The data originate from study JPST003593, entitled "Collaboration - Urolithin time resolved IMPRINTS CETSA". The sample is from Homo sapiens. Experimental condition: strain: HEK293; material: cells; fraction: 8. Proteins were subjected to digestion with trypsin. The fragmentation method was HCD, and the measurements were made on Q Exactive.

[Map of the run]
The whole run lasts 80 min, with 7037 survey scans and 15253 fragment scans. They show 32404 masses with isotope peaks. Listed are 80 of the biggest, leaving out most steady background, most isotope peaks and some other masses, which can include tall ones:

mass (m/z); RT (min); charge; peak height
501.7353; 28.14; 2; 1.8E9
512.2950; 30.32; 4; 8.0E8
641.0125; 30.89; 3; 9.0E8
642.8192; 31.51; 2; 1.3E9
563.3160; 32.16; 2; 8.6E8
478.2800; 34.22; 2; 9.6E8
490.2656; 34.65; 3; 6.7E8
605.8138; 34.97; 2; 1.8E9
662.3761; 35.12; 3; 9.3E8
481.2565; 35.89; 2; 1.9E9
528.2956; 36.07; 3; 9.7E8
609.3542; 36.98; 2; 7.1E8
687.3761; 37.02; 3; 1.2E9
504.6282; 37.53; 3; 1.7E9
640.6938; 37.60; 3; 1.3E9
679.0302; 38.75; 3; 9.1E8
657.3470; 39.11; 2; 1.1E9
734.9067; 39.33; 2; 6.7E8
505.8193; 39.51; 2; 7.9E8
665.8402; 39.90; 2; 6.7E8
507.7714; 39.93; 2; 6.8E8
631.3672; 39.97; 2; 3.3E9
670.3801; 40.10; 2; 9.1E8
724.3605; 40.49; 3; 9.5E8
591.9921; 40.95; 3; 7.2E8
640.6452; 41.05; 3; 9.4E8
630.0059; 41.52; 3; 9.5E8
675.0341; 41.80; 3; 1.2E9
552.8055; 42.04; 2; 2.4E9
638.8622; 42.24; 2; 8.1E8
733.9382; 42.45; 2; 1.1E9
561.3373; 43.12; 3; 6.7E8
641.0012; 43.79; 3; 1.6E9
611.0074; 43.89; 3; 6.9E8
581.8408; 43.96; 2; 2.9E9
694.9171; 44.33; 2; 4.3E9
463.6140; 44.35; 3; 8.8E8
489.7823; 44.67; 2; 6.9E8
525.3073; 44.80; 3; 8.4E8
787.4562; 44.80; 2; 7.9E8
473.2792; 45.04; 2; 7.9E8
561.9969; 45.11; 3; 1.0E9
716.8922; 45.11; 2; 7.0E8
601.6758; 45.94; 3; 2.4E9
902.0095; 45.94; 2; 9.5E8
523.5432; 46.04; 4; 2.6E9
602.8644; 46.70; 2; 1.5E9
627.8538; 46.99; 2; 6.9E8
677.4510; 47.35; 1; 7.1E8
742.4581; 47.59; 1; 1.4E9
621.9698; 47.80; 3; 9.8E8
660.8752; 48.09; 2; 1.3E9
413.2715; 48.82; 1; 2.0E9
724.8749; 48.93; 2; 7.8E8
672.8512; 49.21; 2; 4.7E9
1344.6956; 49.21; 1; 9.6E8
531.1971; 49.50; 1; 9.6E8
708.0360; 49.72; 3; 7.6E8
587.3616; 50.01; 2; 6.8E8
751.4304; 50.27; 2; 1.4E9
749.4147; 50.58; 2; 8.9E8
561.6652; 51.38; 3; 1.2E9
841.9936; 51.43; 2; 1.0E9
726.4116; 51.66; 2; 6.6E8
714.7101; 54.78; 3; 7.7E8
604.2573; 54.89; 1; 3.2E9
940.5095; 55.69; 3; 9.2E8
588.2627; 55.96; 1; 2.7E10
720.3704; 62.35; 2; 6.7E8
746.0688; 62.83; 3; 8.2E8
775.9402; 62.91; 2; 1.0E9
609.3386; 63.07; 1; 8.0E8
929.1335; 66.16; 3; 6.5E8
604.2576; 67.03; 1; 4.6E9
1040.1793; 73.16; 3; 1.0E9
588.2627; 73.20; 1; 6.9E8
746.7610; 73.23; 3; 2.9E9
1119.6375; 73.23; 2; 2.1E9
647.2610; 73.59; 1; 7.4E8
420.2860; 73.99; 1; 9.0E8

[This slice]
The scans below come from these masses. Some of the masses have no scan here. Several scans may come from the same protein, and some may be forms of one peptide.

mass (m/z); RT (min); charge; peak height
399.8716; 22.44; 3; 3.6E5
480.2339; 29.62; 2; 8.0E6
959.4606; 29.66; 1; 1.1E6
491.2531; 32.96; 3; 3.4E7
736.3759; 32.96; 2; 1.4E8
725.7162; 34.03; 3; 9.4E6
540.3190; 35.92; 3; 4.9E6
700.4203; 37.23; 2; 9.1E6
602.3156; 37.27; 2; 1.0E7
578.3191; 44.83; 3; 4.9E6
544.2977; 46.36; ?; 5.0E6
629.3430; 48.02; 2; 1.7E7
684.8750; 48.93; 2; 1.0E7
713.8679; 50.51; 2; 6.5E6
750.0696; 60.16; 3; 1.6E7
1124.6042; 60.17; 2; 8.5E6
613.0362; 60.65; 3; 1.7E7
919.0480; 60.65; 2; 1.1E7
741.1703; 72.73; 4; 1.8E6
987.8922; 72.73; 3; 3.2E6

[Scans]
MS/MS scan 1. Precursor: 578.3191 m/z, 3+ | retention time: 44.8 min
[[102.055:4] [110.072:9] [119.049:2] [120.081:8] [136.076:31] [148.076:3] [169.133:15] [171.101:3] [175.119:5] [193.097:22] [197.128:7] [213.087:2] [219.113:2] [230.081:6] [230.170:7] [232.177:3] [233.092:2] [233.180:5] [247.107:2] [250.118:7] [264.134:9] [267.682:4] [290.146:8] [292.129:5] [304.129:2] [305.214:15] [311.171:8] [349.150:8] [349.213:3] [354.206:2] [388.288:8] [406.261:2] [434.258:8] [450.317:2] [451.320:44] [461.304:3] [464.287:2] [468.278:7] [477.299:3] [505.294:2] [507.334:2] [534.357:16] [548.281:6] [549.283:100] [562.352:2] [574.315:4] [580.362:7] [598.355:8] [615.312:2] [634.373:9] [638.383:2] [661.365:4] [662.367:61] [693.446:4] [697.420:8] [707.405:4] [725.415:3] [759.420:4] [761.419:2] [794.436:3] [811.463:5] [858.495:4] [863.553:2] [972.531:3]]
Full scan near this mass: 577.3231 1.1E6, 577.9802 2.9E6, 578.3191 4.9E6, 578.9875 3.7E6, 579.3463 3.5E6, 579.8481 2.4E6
Peptide call: (tmtpro)-EDIPVNYM(ox)K(tmtpro) (very strong)
From: Beta-hexosaminidase subunit alpha (HEXA, P06865)
Fragment ions: {"imm(E)": 102.055, "imm(Y)": 136.076, "internal-PV-CO": 169.133, "internal-PV": 197.128, "tag ion": 305.214, "internal-PVN": 311.171, "a1": 406.261, "b1": 434.258, "y1": 451.320, "y2-CH4SO": 534.357, "b2": 549.283, "y2": 598.355, "a3": 634.373, "b3": 662.367, "y3-CH4SO": 697.420, "b4": 759.420, "y3": 761.419, "y4-CH4SO": 811.463, "b5": 858.495, "b6": 972.531}

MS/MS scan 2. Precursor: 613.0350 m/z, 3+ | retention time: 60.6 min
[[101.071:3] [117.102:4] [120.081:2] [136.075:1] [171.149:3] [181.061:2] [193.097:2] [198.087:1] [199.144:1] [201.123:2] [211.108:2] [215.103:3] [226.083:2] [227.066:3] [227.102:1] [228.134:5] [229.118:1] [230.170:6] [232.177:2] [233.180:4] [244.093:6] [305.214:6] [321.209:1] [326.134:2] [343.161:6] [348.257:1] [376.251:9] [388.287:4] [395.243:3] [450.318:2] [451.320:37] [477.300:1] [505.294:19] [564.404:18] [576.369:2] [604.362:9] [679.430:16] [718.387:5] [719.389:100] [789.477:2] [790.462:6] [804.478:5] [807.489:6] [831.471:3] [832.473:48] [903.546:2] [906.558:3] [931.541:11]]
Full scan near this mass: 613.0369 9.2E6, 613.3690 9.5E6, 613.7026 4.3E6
Peptide call: (tmtpro)-AEVDLVVQDLK(tmtpro) (very strong)
From: Selenocysteine lyase (SCLY, Q96I15)
Fragment ions: {"imm(Q)": 101.071, "internal-VV-CO": 171.149, "internal-VV": 199.144, "internal-EV-CO": 201.123, "internal-EV-H2O": 211.108, "internal-VD": 215.103, "internal-VQ": 228.134, "internal-EV": 229.118, "internal-QD": 244.093, "tag ion": 305.214, "internal-VQD": 343.161, "a1": 348.257, "b1": 376.251, "y4-H2O^2": 395.243, "y1": 451.320, "a2": 477.300, "b2": 505.294, "y2": 564.404, "a3": 576.369, "b3": 604.362, "y3": 679.430, "b4": 719.389, "y4-H2O": 789.477, "y4-NH3": 790.462, "a5": 804.478, "y4": 807.489, "b5": 832.473, "a6": 903.546, "y5": 906.558, "b6": 931.541}

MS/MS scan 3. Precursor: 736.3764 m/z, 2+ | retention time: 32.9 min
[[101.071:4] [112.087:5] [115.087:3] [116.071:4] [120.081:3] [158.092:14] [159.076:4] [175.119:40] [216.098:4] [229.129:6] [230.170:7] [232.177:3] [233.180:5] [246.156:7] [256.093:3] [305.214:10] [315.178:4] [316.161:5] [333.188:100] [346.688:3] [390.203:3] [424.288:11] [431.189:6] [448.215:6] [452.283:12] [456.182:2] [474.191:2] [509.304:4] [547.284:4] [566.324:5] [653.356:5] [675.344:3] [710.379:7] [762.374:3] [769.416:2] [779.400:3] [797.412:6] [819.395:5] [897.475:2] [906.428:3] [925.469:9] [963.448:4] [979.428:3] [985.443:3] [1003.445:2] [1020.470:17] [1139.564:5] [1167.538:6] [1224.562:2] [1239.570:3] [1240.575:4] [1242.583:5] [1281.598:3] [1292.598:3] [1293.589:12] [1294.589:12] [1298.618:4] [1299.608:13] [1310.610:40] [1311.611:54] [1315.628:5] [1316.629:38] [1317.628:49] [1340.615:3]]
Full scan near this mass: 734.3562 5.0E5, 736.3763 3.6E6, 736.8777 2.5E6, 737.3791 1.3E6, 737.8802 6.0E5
Peptide call: (tmtpro)-FGGSGSQVDSAR (very strong)
From: 26S proteasome non-ATPase regulatory subunit 2 (PSMD2, Q13200)
Fragment ions: {"imm(Q)": 101.071, "imm(R-NH3)": 112.087, "imm(F)": 120.081, "y1-NH3": 158.092, "internal-SA": 159.076, "y1": 175.119, "internal-SQ": 216.098, "y2-NH3": 229.129, "y2": 246.156, "tag ion": 305.214, "y3-H2O": 315.178, "y3-NH3": 316.161, "y3": 333.188, "a1": 424.288, "y4-NH3": 431.189, "y4": 448.215, "b1": 452.283, "b2": 509.304, "y5": 547.284, "b3": 566.324, "b4": 653.356, "y6": 675.344, "b5": 710.379, "y7": 762.374, "a6": 769.416, "b6-H2O": 779.400, "b6": 797.412, "y8": 819.395, "a7": 897.475, "y9": 906.428, "b7": 925.469, "y10": 963.448, "y11-NH3": 1003.445, "y11": 1020.470, "b9": 1139.564}

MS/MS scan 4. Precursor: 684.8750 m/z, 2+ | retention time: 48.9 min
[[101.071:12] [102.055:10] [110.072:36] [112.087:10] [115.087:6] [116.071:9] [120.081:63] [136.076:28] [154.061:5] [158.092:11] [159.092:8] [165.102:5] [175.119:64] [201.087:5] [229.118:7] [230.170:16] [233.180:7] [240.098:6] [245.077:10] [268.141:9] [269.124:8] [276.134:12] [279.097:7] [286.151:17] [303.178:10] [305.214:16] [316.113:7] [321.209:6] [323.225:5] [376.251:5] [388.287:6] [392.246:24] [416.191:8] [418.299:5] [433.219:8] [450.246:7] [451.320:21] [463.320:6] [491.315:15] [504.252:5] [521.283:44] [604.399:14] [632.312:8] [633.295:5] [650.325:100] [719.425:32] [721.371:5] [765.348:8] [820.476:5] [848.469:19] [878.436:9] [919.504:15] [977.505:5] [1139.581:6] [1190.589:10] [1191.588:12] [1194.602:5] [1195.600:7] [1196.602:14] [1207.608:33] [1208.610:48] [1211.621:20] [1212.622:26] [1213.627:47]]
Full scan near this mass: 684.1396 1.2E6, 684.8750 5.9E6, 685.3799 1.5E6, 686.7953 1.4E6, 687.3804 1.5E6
Peptide call: (tmtpro)-SVLDEAFQR (very strong)
From: Beta-hexosaminidase subunit alpha (HEXA, P06865)
Fragment ions: {"imm(Q)": 101.071, "imm(E)": 102.055, "imm(R-NH3)": 112.087, "imm(F)": 120.081, "y1-NH3": 158.092, "y1": 175.119, "internal-EA": 201.087, "internal-LD": 229.118, "internal-DE": 245.077, "internal-FQ": 276.134, "y2-NH3": 286.151, "y2": 303.178, "tag ion": 305.214, "internal-DEA": 316.113, "b1": 392.246, "y3-NH3": 433.219, "y3": 450.246, "a2": 463.320, "b2": 491.315, "y4-NH3": 504.252, "y4": 521.283, "b3": 604.399, "y5-H2O": 632.312, "y5-NH3": 633.295, "y5": 650.325, "b4": 719.425, "y6": 765.348, "a5": 820.476, "b5": 848.469, "y7": 878.436, "b6": 919.504, "y8": 977.505}

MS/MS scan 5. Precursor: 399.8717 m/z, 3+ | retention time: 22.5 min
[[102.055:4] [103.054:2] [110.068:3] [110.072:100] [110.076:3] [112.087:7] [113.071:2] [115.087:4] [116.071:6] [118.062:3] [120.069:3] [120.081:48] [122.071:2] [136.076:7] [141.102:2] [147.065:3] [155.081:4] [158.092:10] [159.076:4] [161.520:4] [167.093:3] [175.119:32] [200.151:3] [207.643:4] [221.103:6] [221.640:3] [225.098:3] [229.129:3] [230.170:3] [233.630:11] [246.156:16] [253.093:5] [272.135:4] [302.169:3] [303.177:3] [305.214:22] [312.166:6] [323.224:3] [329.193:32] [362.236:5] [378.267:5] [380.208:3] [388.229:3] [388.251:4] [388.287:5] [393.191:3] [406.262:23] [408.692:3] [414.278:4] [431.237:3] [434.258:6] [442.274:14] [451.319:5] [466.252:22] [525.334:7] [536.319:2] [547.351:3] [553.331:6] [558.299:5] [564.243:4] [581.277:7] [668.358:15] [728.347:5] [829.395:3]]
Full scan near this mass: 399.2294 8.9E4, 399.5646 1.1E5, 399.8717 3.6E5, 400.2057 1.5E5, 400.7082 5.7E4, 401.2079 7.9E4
Peptide call: (tmtpro)-TFDHM(ox)AR (very strong)
From: NudC domain-containing protein 3 (NUDCD3, Q8IVD9)
Fragment ions: {"imm(H)": 110.072, "imm(R-NH3)": 112.087, "imm(F)": 120.081, "y1-NH3": 158.092, "y1": 175.119, "internal-DH-CO": 225.098, "y2-NH3": 229.129, "y2": 246.156, "internal-DH": 253.093, "tag ion": 305.214, "y3-CH4SO": 329.193, "a1": 378.267, "y3": 393.191, "b1": 406.262, "y4-CH4SO": 466.252, "a2": 525.334, "b2": 553.331, "y5-CH4SO": 581.277, "b3": 668.358, "y6-CH4SO": 728.347}

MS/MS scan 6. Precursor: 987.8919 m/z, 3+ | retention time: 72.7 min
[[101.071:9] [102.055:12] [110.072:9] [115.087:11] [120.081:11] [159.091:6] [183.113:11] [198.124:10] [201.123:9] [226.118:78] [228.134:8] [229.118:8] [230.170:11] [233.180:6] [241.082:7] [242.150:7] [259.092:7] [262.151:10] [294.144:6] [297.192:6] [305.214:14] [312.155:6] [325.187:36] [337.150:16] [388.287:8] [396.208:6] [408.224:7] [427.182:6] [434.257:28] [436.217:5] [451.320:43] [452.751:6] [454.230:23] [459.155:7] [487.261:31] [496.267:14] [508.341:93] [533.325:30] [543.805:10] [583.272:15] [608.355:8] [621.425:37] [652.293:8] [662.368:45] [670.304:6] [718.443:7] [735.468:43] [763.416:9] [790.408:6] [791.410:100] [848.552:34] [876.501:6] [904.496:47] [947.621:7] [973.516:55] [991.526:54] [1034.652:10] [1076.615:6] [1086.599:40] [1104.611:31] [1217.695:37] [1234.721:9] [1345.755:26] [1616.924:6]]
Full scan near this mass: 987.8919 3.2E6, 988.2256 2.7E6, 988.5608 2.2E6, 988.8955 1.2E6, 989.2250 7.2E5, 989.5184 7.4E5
Peptide call: (tmtpro)-EVEEISLLQPQVEESVLNLGK(tmtpro) (very strong)
From: Nucleolar protein 56 (NOP56, O00567)
Fragment ions: {"imm(Q)": 101.071, "imm(E)": 102.055, "internal-IS-H2O": 183.113, "internal-QP-CO": 198.124, "internal-IS": 201.123, "internal-QP": 226.118, "internal-QV": 228.134, "internal-VE": 229.118, "internal-EE-H2O": 241.082, "internal-LQ": 242.150, "internal-EE": 259.092, "tag ion": 305.214, "internal-PQV": 325.187, "b1": 434.257, "y1": 451.320, "internal-PQVE": 454.230, "y2": 508.341, "b2": 533.325, "internal-PQVEE": 583.272, "y3": 621.425, "b3": 662.368, "internal-PQVEES": 670.304, "y4-NH3": 718.443, "y4": 735.468, "a4": 763.416, "b4": 791.410, "y5": 848.552, "a5": 876.501, "b5": 904.496, "y6": 947.621, "b6-H2O": 973.516, "b6": 991.526, "y7": 1034.652, "a7": 1076.615, "b7-H2O": 1086.599, "b7": 1104.611, "b8": 1217.695, "b9": 1345.755, "y12": 1616.924}

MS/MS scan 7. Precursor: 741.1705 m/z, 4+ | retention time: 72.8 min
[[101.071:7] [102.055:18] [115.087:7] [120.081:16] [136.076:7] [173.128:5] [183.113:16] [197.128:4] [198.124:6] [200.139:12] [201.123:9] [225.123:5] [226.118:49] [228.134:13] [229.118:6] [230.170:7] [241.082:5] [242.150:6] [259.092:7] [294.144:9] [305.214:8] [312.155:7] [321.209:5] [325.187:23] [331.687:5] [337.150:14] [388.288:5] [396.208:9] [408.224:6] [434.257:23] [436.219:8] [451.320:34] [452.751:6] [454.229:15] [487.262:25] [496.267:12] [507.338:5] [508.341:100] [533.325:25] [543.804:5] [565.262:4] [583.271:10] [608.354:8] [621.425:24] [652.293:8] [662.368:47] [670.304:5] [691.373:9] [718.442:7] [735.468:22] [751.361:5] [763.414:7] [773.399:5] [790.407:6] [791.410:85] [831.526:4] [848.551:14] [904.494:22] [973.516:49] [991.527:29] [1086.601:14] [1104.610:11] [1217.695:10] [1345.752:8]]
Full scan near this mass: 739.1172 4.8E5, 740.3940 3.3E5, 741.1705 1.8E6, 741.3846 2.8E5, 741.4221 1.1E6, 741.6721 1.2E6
The same neutral mass as scan 6, at another charge and at about the same time. The peaks in common include that scan's b7, b8, b9, y1, y2, y3, y4 and y5.
Peptide call: (tmtpro)-EVEEISLLQPQVEESVLNLGK(tmtpro) (very strong)
From: Nucleolar protein 56 (NOP56, O00567)
Fragment ions: {"imm(Q)": 101.071, "imm(E)": 102.055, "internal-IS-CO": 173.128, "internal-IS-H2O": 183.113, "internal-QP-CO": 198.124, "internal-QV-CO": 200.139, "internal-IS": 201.123, "internal-QP": 226.118, "internal-QV": 228.134, "internal-VE": 229.118, "internal-EE-H2O": 241.082, "internal-LQ": 242.150, "internal-EE": 259.092, "tag ion": 305.214, "internal-PQV": 325.187, "b1": 434.257, "y1": 451.320, "internal-PQVE": 454.229, "y2": 508.341, "b2": 533.325, "internal-PQVEE": 583.271, "y3": 621.425, "b3": 662.368, "internal-PQVEES": 670.304, "y4-NH3": 718.442, "y4": 735.468, "a4": 763.414, "b4-H2O": 773.399, "b4": 791.410, "y5-NH3": 831.526, "y5": 848.551, "b5": 904.494, "b6-H2O": 973.516, "b6": 991.527, "b7-H2O": 1086.601, "b7": 1104.610, "b8": 1217.695, "b9": 1345.752}

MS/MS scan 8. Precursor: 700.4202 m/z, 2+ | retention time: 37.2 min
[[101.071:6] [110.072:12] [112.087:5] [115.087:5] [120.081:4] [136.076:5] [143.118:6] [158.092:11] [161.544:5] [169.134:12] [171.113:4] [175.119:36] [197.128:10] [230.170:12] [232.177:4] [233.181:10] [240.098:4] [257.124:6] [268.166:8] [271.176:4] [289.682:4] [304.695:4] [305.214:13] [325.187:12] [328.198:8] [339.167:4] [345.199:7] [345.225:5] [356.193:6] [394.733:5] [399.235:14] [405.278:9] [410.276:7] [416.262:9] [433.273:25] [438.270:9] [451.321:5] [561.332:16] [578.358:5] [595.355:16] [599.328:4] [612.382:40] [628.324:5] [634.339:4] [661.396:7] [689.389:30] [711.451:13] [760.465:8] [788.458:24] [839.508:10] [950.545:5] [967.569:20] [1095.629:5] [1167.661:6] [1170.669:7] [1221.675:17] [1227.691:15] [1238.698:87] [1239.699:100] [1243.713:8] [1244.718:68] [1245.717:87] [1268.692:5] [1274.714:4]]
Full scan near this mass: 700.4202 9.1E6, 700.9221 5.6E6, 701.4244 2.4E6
Peptide call: (tmtpro)-QQQVPVAGIR (very strong)
From: Mediator of RNA polymerase II transcription subunit 20 (MED20, Q9H944)
Fragment ions: {"imm(Q)": 101.071, "imm(R-NH3)": 112.087, "y1-NH3": 158.092, "y1": 175.119, "internal-PVA": 268.166, "y2-NH3": 271.176, "tag ion": 305.214, "internal-QVP": 325.187, "y3-NH3": 328.198, "y3": 345.225, "internal-QQV": 356.193, "y4-NH3": 399.235, "a1": 405.278, "y4": 416.262, "b1": 433.273, "internal-PVAGI": 438.270, "b2": 561.332, "y6-NH3": 595.355, "y6": 612.382, "a3": 661.396, "b3": 689.389, "y7": 711.451, "a4": 760.465, "b4": 788.458, "y8": 839.508, "y9-NH3": 950.545, "y9": 967.569}

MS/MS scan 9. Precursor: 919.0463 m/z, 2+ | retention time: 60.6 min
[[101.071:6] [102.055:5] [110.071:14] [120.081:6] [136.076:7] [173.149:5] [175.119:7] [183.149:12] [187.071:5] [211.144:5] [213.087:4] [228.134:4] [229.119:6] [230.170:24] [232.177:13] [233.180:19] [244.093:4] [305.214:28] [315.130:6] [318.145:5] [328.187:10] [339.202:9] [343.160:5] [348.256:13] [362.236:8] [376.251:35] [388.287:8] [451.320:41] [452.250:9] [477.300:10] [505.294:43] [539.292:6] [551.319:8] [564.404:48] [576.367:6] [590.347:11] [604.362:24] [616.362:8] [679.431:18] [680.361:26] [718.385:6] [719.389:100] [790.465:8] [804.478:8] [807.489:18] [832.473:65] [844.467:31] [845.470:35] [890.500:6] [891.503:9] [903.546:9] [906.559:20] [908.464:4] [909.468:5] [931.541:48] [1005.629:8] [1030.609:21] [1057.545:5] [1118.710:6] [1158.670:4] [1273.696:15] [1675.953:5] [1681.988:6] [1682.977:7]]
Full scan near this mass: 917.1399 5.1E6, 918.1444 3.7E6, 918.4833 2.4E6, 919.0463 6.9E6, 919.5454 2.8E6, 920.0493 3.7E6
The same neutral mass as scan 2, at another charge and at about the same time. Recurring here: that scan's b4, b5, b6, y1, y2, y3, y4 and y5.
Peptide call: (tmtpro)-AEVDLVVQDLK(tmtpro) (very strong)
From: Selenocysteine lyase (SCLY, Q96I15)
Fragment ions: {"imm(Q)": 101.071, "imm(E)": 102.055, "internal-VQ": 228.134, "internal-EV": 229.119, "internal-QD": 244.093, "tag ion": 305.214, "internal-VDL": 328.187, "internal-VQD": 343.160, "a1": 348.256, "b1": 376.251, "y1": 451.320, "a2": 477.300, "b2": 505.294, "y2": 564.404, "a3": 576.367, "b3": 604.362, "y3": 679.431, "b4": 719.389, "y4-NH3": 790.465, "a5": 804.478, "y4": 807.489, "b5": 832.473, "a6": 903.546, "y5": 906.559, "b6": 931.541, "y6": 1005.629, "b7": 1030.609, "y7": 1118.710, "b8": 1158.670, "b9": 1273.696}

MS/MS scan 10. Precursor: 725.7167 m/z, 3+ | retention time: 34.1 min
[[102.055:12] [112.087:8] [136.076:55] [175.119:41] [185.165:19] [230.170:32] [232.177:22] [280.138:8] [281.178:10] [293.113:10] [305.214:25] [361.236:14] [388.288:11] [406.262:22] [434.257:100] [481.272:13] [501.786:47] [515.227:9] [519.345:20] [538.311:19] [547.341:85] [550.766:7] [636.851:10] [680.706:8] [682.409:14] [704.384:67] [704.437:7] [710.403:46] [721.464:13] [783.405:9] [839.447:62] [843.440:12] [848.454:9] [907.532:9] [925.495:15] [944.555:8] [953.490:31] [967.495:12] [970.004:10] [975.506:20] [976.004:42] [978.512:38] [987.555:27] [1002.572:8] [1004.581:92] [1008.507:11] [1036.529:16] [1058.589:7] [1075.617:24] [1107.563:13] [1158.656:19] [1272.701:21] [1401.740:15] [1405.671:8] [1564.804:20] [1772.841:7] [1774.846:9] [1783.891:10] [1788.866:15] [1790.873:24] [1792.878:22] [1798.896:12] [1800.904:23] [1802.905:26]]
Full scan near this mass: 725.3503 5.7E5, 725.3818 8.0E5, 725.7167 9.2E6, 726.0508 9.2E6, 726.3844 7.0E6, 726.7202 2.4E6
Peptide call: (tmtpro)-EIYENM(ox)APGENK(tmtpro)R (very strong)
From: 26S proteasome non-ATPase regulatory subunit 2 (PSMD2, Q13200)
Fragment ions: {"imm(E)": 102.055, "imm(R-NH3)": 112.087, "imm(Y)": 136.076, "y1": 175.119, "internal-YE": 293.113, "tag ion": 305.214, "y3^2": 361.236, "a1": 406.262, "b1": 434.257, "a2": 519.345, "y7^2": 538.311, "b2": 547.341, "a3": 682.409, "p-CH4SO^3": 704.384, "y3-NH3": 704.437, "b3": 710.403, "y3": 721.464, "b4": 839.447, "y5": 907.532, "a5": 925.495, "b5": 953.490, "y6-NH3": 987.555, "y6": 1004.581, "b6-CH4SO": 1036.529, "y7-NH3": 1058.589, "y7": 1075.617, "b7-CH4SO": 1107.563, "y8-CH4SO": 1158.656, "y9-CH4SO": 1272.701, "y10-CH4SO": 1401.740, "y11-CH4SO": 1564.804}

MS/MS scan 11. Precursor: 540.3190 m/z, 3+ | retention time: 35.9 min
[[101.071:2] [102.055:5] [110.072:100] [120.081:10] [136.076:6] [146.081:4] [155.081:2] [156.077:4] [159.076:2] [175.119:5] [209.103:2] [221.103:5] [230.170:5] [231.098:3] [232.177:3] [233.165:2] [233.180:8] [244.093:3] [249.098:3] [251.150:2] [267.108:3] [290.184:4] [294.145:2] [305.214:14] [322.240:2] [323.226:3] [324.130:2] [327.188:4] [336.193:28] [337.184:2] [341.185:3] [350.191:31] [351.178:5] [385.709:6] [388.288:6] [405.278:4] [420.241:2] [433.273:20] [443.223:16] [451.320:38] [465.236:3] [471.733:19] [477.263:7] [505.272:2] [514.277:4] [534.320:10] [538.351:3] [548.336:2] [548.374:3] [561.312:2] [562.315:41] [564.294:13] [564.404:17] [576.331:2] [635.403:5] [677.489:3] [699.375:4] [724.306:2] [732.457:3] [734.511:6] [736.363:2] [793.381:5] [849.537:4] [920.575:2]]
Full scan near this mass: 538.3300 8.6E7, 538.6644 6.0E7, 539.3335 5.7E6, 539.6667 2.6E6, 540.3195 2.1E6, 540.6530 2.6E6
Peptide call: (tmtpro)-QEHADGLLK(tmtpro) (very strong)
From: Probable ATP-dependent RNA helicase DDX46 (DDX46, Q7L014)
Fragment ions: {"imm(Q)": 101.071, "imm(E)": 102.055, "imm(H)": 110.072, "internal-HA": 209.103, "internal-ADG": 244.093, "internal-EH-H2O": 249.098, "internal-EH": 267.108, "tag ion": 305.214, "internal-HAD": 324.130, "b3-H2O^2": 341.185, "b3^2": 350.191, "b4^2": 385.709, "a1": 405.278, "b1": 433.273, "b5^2": 443.223, "y1": 451.320, "b6^2": 471.733, "p-H2O^3": 534.320, "b2": 562.315, "y2": 564.404, "y3": 677.489, "b3": 699.375, "y4": 734.511, "y5": 849.537, "y6": 920.575}

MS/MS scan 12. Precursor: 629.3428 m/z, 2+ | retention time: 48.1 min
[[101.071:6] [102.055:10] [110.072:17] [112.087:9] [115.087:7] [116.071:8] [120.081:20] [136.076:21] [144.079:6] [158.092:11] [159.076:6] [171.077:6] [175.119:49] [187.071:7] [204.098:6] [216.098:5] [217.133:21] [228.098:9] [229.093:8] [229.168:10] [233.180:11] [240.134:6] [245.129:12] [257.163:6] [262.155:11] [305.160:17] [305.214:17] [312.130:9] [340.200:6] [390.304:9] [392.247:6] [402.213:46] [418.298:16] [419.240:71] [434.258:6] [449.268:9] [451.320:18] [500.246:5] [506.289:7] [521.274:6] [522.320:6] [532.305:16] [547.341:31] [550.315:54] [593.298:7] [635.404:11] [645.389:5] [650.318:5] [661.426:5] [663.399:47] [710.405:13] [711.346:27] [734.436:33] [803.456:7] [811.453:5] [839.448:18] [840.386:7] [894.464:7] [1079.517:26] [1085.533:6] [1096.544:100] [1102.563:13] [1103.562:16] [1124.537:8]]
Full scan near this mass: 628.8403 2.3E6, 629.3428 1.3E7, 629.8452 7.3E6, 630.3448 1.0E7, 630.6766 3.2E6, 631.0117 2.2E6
Peptide call: (tmtpro)-IEYEPFR (very strong)
From: Probable ATP-dependent RNA helicase DDX46 (DDX46, Q7L014)
Fragment ions: {"imm(E)": 102.055, "imm(R-NH3)": 112.087, "imm(F)": 120.081, "imm(Y)": 136.076, "y1-NH3": 158.092, "y1": 175.119, "y2-NH3": 305.160, "tag ion": 305.214, "a1": 390.304, "y3-NH3": 402.213, "b1": 418.298, "y3": 419.240, "b2": 547.341, "b3": 710.405, "y5": 711.346, "a4": 811.453, "b4": 839.448, "y6": 840.386}

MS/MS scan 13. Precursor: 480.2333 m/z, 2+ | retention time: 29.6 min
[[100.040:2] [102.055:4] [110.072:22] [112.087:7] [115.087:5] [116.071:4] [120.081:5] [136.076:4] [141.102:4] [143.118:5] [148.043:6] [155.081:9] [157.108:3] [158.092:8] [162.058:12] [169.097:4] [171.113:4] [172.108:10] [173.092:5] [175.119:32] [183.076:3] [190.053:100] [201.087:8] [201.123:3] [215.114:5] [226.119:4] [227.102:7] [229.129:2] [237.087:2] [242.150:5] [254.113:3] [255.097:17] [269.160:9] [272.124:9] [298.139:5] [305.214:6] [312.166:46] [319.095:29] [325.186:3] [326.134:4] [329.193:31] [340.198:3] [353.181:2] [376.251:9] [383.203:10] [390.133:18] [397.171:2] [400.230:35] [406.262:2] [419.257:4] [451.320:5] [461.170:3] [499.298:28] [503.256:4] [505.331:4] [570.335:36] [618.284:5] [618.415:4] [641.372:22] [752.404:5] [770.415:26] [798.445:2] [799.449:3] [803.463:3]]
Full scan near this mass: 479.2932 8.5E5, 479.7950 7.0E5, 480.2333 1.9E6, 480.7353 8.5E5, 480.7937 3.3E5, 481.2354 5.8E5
Peptide call: (ac)-M(ox)EAAVAPGR (very strong)
From: Selenocysteine lyase (SCLY, Q96I15)
Fragment ions: {"imm(E)": 102.055, "imm(R-NH3)": 112.087, "internal-AP-CO": 141.102, "internal-AV-CO": 143.118, "internal-PG": 155.081, "y1-H2O": 157.108, "y1-NH3": 158.092, "a1": 162.058, "internal-AP": 169.097, "internal-AV": 171.113, "internal-EA-CO": 173.092, "y1": 175.119, "internal-EA-H2O": 183.076, "b1": 190.053, "internal-EA": 201.087, "y2-NH3": 215.114, "internal-APG": 226.119, "internal-AAV": 242.150, "internal-EAA-H2O": 254.113, "b2-CH4SO": 255.097, "internal-EAA": 272.124, "y3-NH3": 312.166, "b2": 319.095, "internal-VAPG": 325.186, "b3-CH4SO": 326.134, "y3": 329.193, "y4-NH3": 383.203, "b3": 390.133, "b4-CH4SO": 397.171, "y4": 400.230, "b4": 461.170, "y5": 499.298, "y6": 570.335, "y7": 641.372, "y8-H2O": 752.404, "y8": 770.415}

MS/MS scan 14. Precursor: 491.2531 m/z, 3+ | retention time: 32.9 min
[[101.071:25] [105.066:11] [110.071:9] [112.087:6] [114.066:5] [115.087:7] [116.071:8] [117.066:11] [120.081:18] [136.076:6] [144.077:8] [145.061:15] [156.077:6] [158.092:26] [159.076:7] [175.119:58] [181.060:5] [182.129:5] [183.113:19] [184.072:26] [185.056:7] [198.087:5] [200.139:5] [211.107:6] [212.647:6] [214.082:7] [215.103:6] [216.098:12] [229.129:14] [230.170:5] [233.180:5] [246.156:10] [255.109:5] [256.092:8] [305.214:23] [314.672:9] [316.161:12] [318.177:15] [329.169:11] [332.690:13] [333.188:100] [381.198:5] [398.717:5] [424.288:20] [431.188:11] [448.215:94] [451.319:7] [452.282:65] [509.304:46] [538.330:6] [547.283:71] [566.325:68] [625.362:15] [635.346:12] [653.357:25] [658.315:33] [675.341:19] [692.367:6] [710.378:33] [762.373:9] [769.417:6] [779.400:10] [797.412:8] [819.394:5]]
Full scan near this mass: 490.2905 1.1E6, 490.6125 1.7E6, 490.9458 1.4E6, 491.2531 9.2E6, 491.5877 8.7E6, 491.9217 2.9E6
Same neutral mass as scan 3, at another charge and at about the same time. Shared peaks include scan 3's y1, y2, y3, y4, y5, y6, y7 and y8.
Peptide call: (tmtpro)-FGGSGSQVDSAR (very strong)
From: 26S proteasome non-ATPase regulatory subunit 2 (PSMD2, Q13200)
Fragment ions: {"imm(Q)": 101.071, "imm(R-NH3)": 112.087, "internal-GS-CO": 117.066, "imm(F)": 120.081, "internal-GS": 145.061, "y1-NH3": 158.092, "internal-SA": 159.076, "y1": 175.119, "internal-VD": 215.103, "y4-NH3^2": 216.098, "y2-NH3": 229.129, "y2": 246.156, "tag ion": 305.214, "y3-NH3": 316.161, "y6-H2O^2": 329.169, "y3": 333.188, "a1": 424.288, "y4-NH3": 431.188, "y4": 448.215, "b1": 452.282, "b2": 509.304, "a3": 538.330, "y5": 547.283, "b3": 566.325, "a4": 625.362, "b4-H2O": 635.346, "b4": 653.357, "y6-NH3": 658.315, "y6": 675.341, "b5-H2O": 692.367, "b5": 710.378, "y7": 762.373, "a6": 769.417, "b6-H2O": 779.400, "b6": 797.412, "y8": 819.394}

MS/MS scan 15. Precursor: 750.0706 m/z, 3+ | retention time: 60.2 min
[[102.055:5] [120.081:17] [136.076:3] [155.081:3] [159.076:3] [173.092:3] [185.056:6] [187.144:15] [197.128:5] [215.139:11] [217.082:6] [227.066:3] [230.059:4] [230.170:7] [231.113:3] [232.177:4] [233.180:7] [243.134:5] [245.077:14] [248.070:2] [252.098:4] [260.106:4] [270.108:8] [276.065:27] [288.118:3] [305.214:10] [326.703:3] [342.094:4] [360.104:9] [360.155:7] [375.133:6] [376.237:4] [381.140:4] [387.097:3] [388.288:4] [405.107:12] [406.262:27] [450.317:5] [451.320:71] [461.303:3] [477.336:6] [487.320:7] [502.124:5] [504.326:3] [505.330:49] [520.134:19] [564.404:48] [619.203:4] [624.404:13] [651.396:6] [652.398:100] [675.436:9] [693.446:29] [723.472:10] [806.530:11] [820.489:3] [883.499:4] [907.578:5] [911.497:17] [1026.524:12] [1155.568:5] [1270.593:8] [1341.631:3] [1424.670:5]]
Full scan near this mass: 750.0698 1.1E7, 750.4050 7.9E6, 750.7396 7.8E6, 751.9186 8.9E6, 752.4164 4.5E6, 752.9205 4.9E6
Peptide call: (tmtpro)-TVFVC(cam)DEDATLELK(tmtpro) (very strong)
From: Glucosamine-6-phosphate deaminase 1 (GNPDA1, P46926)
Fragment ions: {"imm(E)": 102.055, "imm(F)": 120.081, "internal-AT-H2O": 155.081, "internal-AT": 173.092, "internal-TL-CO": 187.144, "internal-TL-H2O": 197.128, "internal-TL": 215.139, "internal-DE-CO": 217.082, "internal-DE-H2O": 227.066, "internal-LE": 243.134, "internal-DE": 245.077, "internal-C(cam)D-CO": 248.070, "internal-VC(cam)": 260.106, "internal-DAT-H2O": 270.108, "internal-C(cam)D": 276.065, "internal-DAT": 288.118, "tag ion": 305.214, "internal-DED-H2O": 342.094, "internal-DED": 360.104, "internal-VC(cam)D": 375.133, "internal-C(cam)DE-H2O": 387.097, "internal-C(cam)DE": 405.107, "b1": 406.262, "y1": 451.320, "a2": 477.336, "b2-H2O": 487.320, "b2": 505.330, "internal-C(cam)DED": 520.134, "y2": 564.404, "a3": 624.404, "b3": 652.398, "y3-H2O": 675.436, "y3": 693.446, "y4": 806.530, "a5": 883.499, "y5": 907.578, "b5": 911.497, "b6": 1026.524, "b7": 1155.568, "b8": 1270.593, "b9": 1341.631, "b10-H2O": 1424.670}

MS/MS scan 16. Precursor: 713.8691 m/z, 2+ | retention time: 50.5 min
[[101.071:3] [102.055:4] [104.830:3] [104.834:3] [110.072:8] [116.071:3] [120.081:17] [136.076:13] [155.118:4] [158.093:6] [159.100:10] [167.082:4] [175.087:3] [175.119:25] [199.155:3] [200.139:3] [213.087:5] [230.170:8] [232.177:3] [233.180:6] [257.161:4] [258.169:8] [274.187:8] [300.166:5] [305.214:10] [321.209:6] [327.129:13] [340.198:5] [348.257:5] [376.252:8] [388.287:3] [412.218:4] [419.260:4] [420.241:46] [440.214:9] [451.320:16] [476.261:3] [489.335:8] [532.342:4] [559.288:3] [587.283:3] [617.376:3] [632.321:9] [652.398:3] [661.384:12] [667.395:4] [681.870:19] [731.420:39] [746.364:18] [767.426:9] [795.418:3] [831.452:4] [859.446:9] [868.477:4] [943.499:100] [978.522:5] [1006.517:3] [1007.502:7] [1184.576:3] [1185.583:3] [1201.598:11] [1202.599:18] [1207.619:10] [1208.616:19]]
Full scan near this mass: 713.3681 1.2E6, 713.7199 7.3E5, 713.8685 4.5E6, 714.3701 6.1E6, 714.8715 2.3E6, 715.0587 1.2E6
Peptide call: (tmtpro)-DPN(deam)NLFM(ox)VR (strong)
From: 26S proteasome non-ATPase regulatory subunit 2 (PSMD2, Q13200)
Fragment ions: {"imm(F)": 120.081, "y1-NH3": 158.093, "y1": 175.119, "y2-NH3": 257.161, "y2": 274.187, "tag ion": 305.214, "internal-PN(deam)N": 327.129, "b1": 420.241, "internal-PN(deam)NL": 440.214, "internal-PN(deam)NLF": 587.283, "y5-CH4SO": 617.376, "b3": 632.321, "p-CH4SO^2": 681.870, "y6-CH4SO": 731.420, "b4": 746.364, "y6": 795.418, "a5": 831.452, "b5": 859.446, "y8-CH4SO": 943.499, "a6": 978.522, "b6": 1006.517, "y8": 1007.502}

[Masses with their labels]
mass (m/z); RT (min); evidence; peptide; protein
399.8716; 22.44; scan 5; (tmtpro)-TFDHM(ox)AR; NUDCD3
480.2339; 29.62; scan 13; (ac)-M(ox)EAAVAPGR; SCLY
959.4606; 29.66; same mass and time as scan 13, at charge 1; (ac)-M(ox)EAAVAPGR; SCLY
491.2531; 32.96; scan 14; (tmtpro)-FGGSGSQVDSAR; PSMD2
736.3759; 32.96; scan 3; (tmtpro)-FGGSGSQVDSAR; PSMD2
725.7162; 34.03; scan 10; (tmtpro)-EIYENM(ox)APGENK(tmtpro)R; PSMD2
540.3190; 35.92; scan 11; (tmtpro)-QEHADGLLK(tmtpro); DDX46
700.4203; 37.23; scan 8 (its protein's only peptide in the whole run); (tmtpro)-QQQVPVAGIR; MED20 (rests on one peptide)
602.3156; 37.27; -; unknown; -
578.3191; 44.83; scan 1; (tmtpro)-EDIPVNYM(ox)K(tmtpro); HEXA
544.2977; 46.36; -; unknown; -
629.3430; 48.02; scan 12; (tmtpro)-IEYEPFR; DDX46
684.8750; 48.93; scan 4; (tmtpro)-SVLDEAFQR; HEXA
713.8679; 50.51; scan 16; (tmtpro)-DPN(deam)NLFM(ox)VR; PSMD2
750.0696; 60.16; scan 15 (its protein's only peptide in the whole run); (tmtpro)-TVFVC(cam)DEDATLELK(tmtpro); GNPDA1 (rests on one peptide)
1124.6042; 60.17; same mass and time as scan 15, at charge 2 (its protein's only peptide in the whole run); (tmtpro)-TVFVC(cam)DEDATLELK(tmtpro); GNPDA1 (rests on one peptide)
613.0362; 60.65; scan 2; (tmtpro)-AEVDLVVQDLK(tmtpro); SCLY
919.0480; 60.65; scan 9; (tmtpro)-AEVDLVVQDLK(tmtpro); SCLY
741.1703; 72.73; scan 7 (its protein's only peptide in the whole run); (tmtpro)-EVEEISLLQPQVEESVLNLGK(tmtpro); NOP56 (rests on one peptide)
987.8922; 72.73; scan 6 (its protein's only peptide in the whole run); (tmtpro)-EVEEISLLQPQVEESVLNLGK(tmtpro); NOP56 (rests on one peptide)

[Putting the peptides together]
- Scans 1 and 4: 2 peptides of Beta-hexosaminidase subunit alpha (HEXA, P06865). These scans cover residues 59-67 and 394-402 of its 529 residues.
- Scans 2, 9 and 13: 2 peptides of Selenocysteine lyase (SCLY, Q96I15). These scans cover residues 1-9 and 425-435 of its 445 residues.
- Scans 3, 10, 14 and 16: 3 peptides of 26S proteasome non-ATPase regulatory subunit 2 (PSMD2, Q13200). These scans cover residues 108-120, 358-369 and 755-763 of its 908 residues.
- Scans 11 and 12: 2 peptides of Probable ATP-dependent RNA helicase DDX46 (DDX46, Q7L014). These scans cover residues 326-332 and 629-637 of its 1031 residues.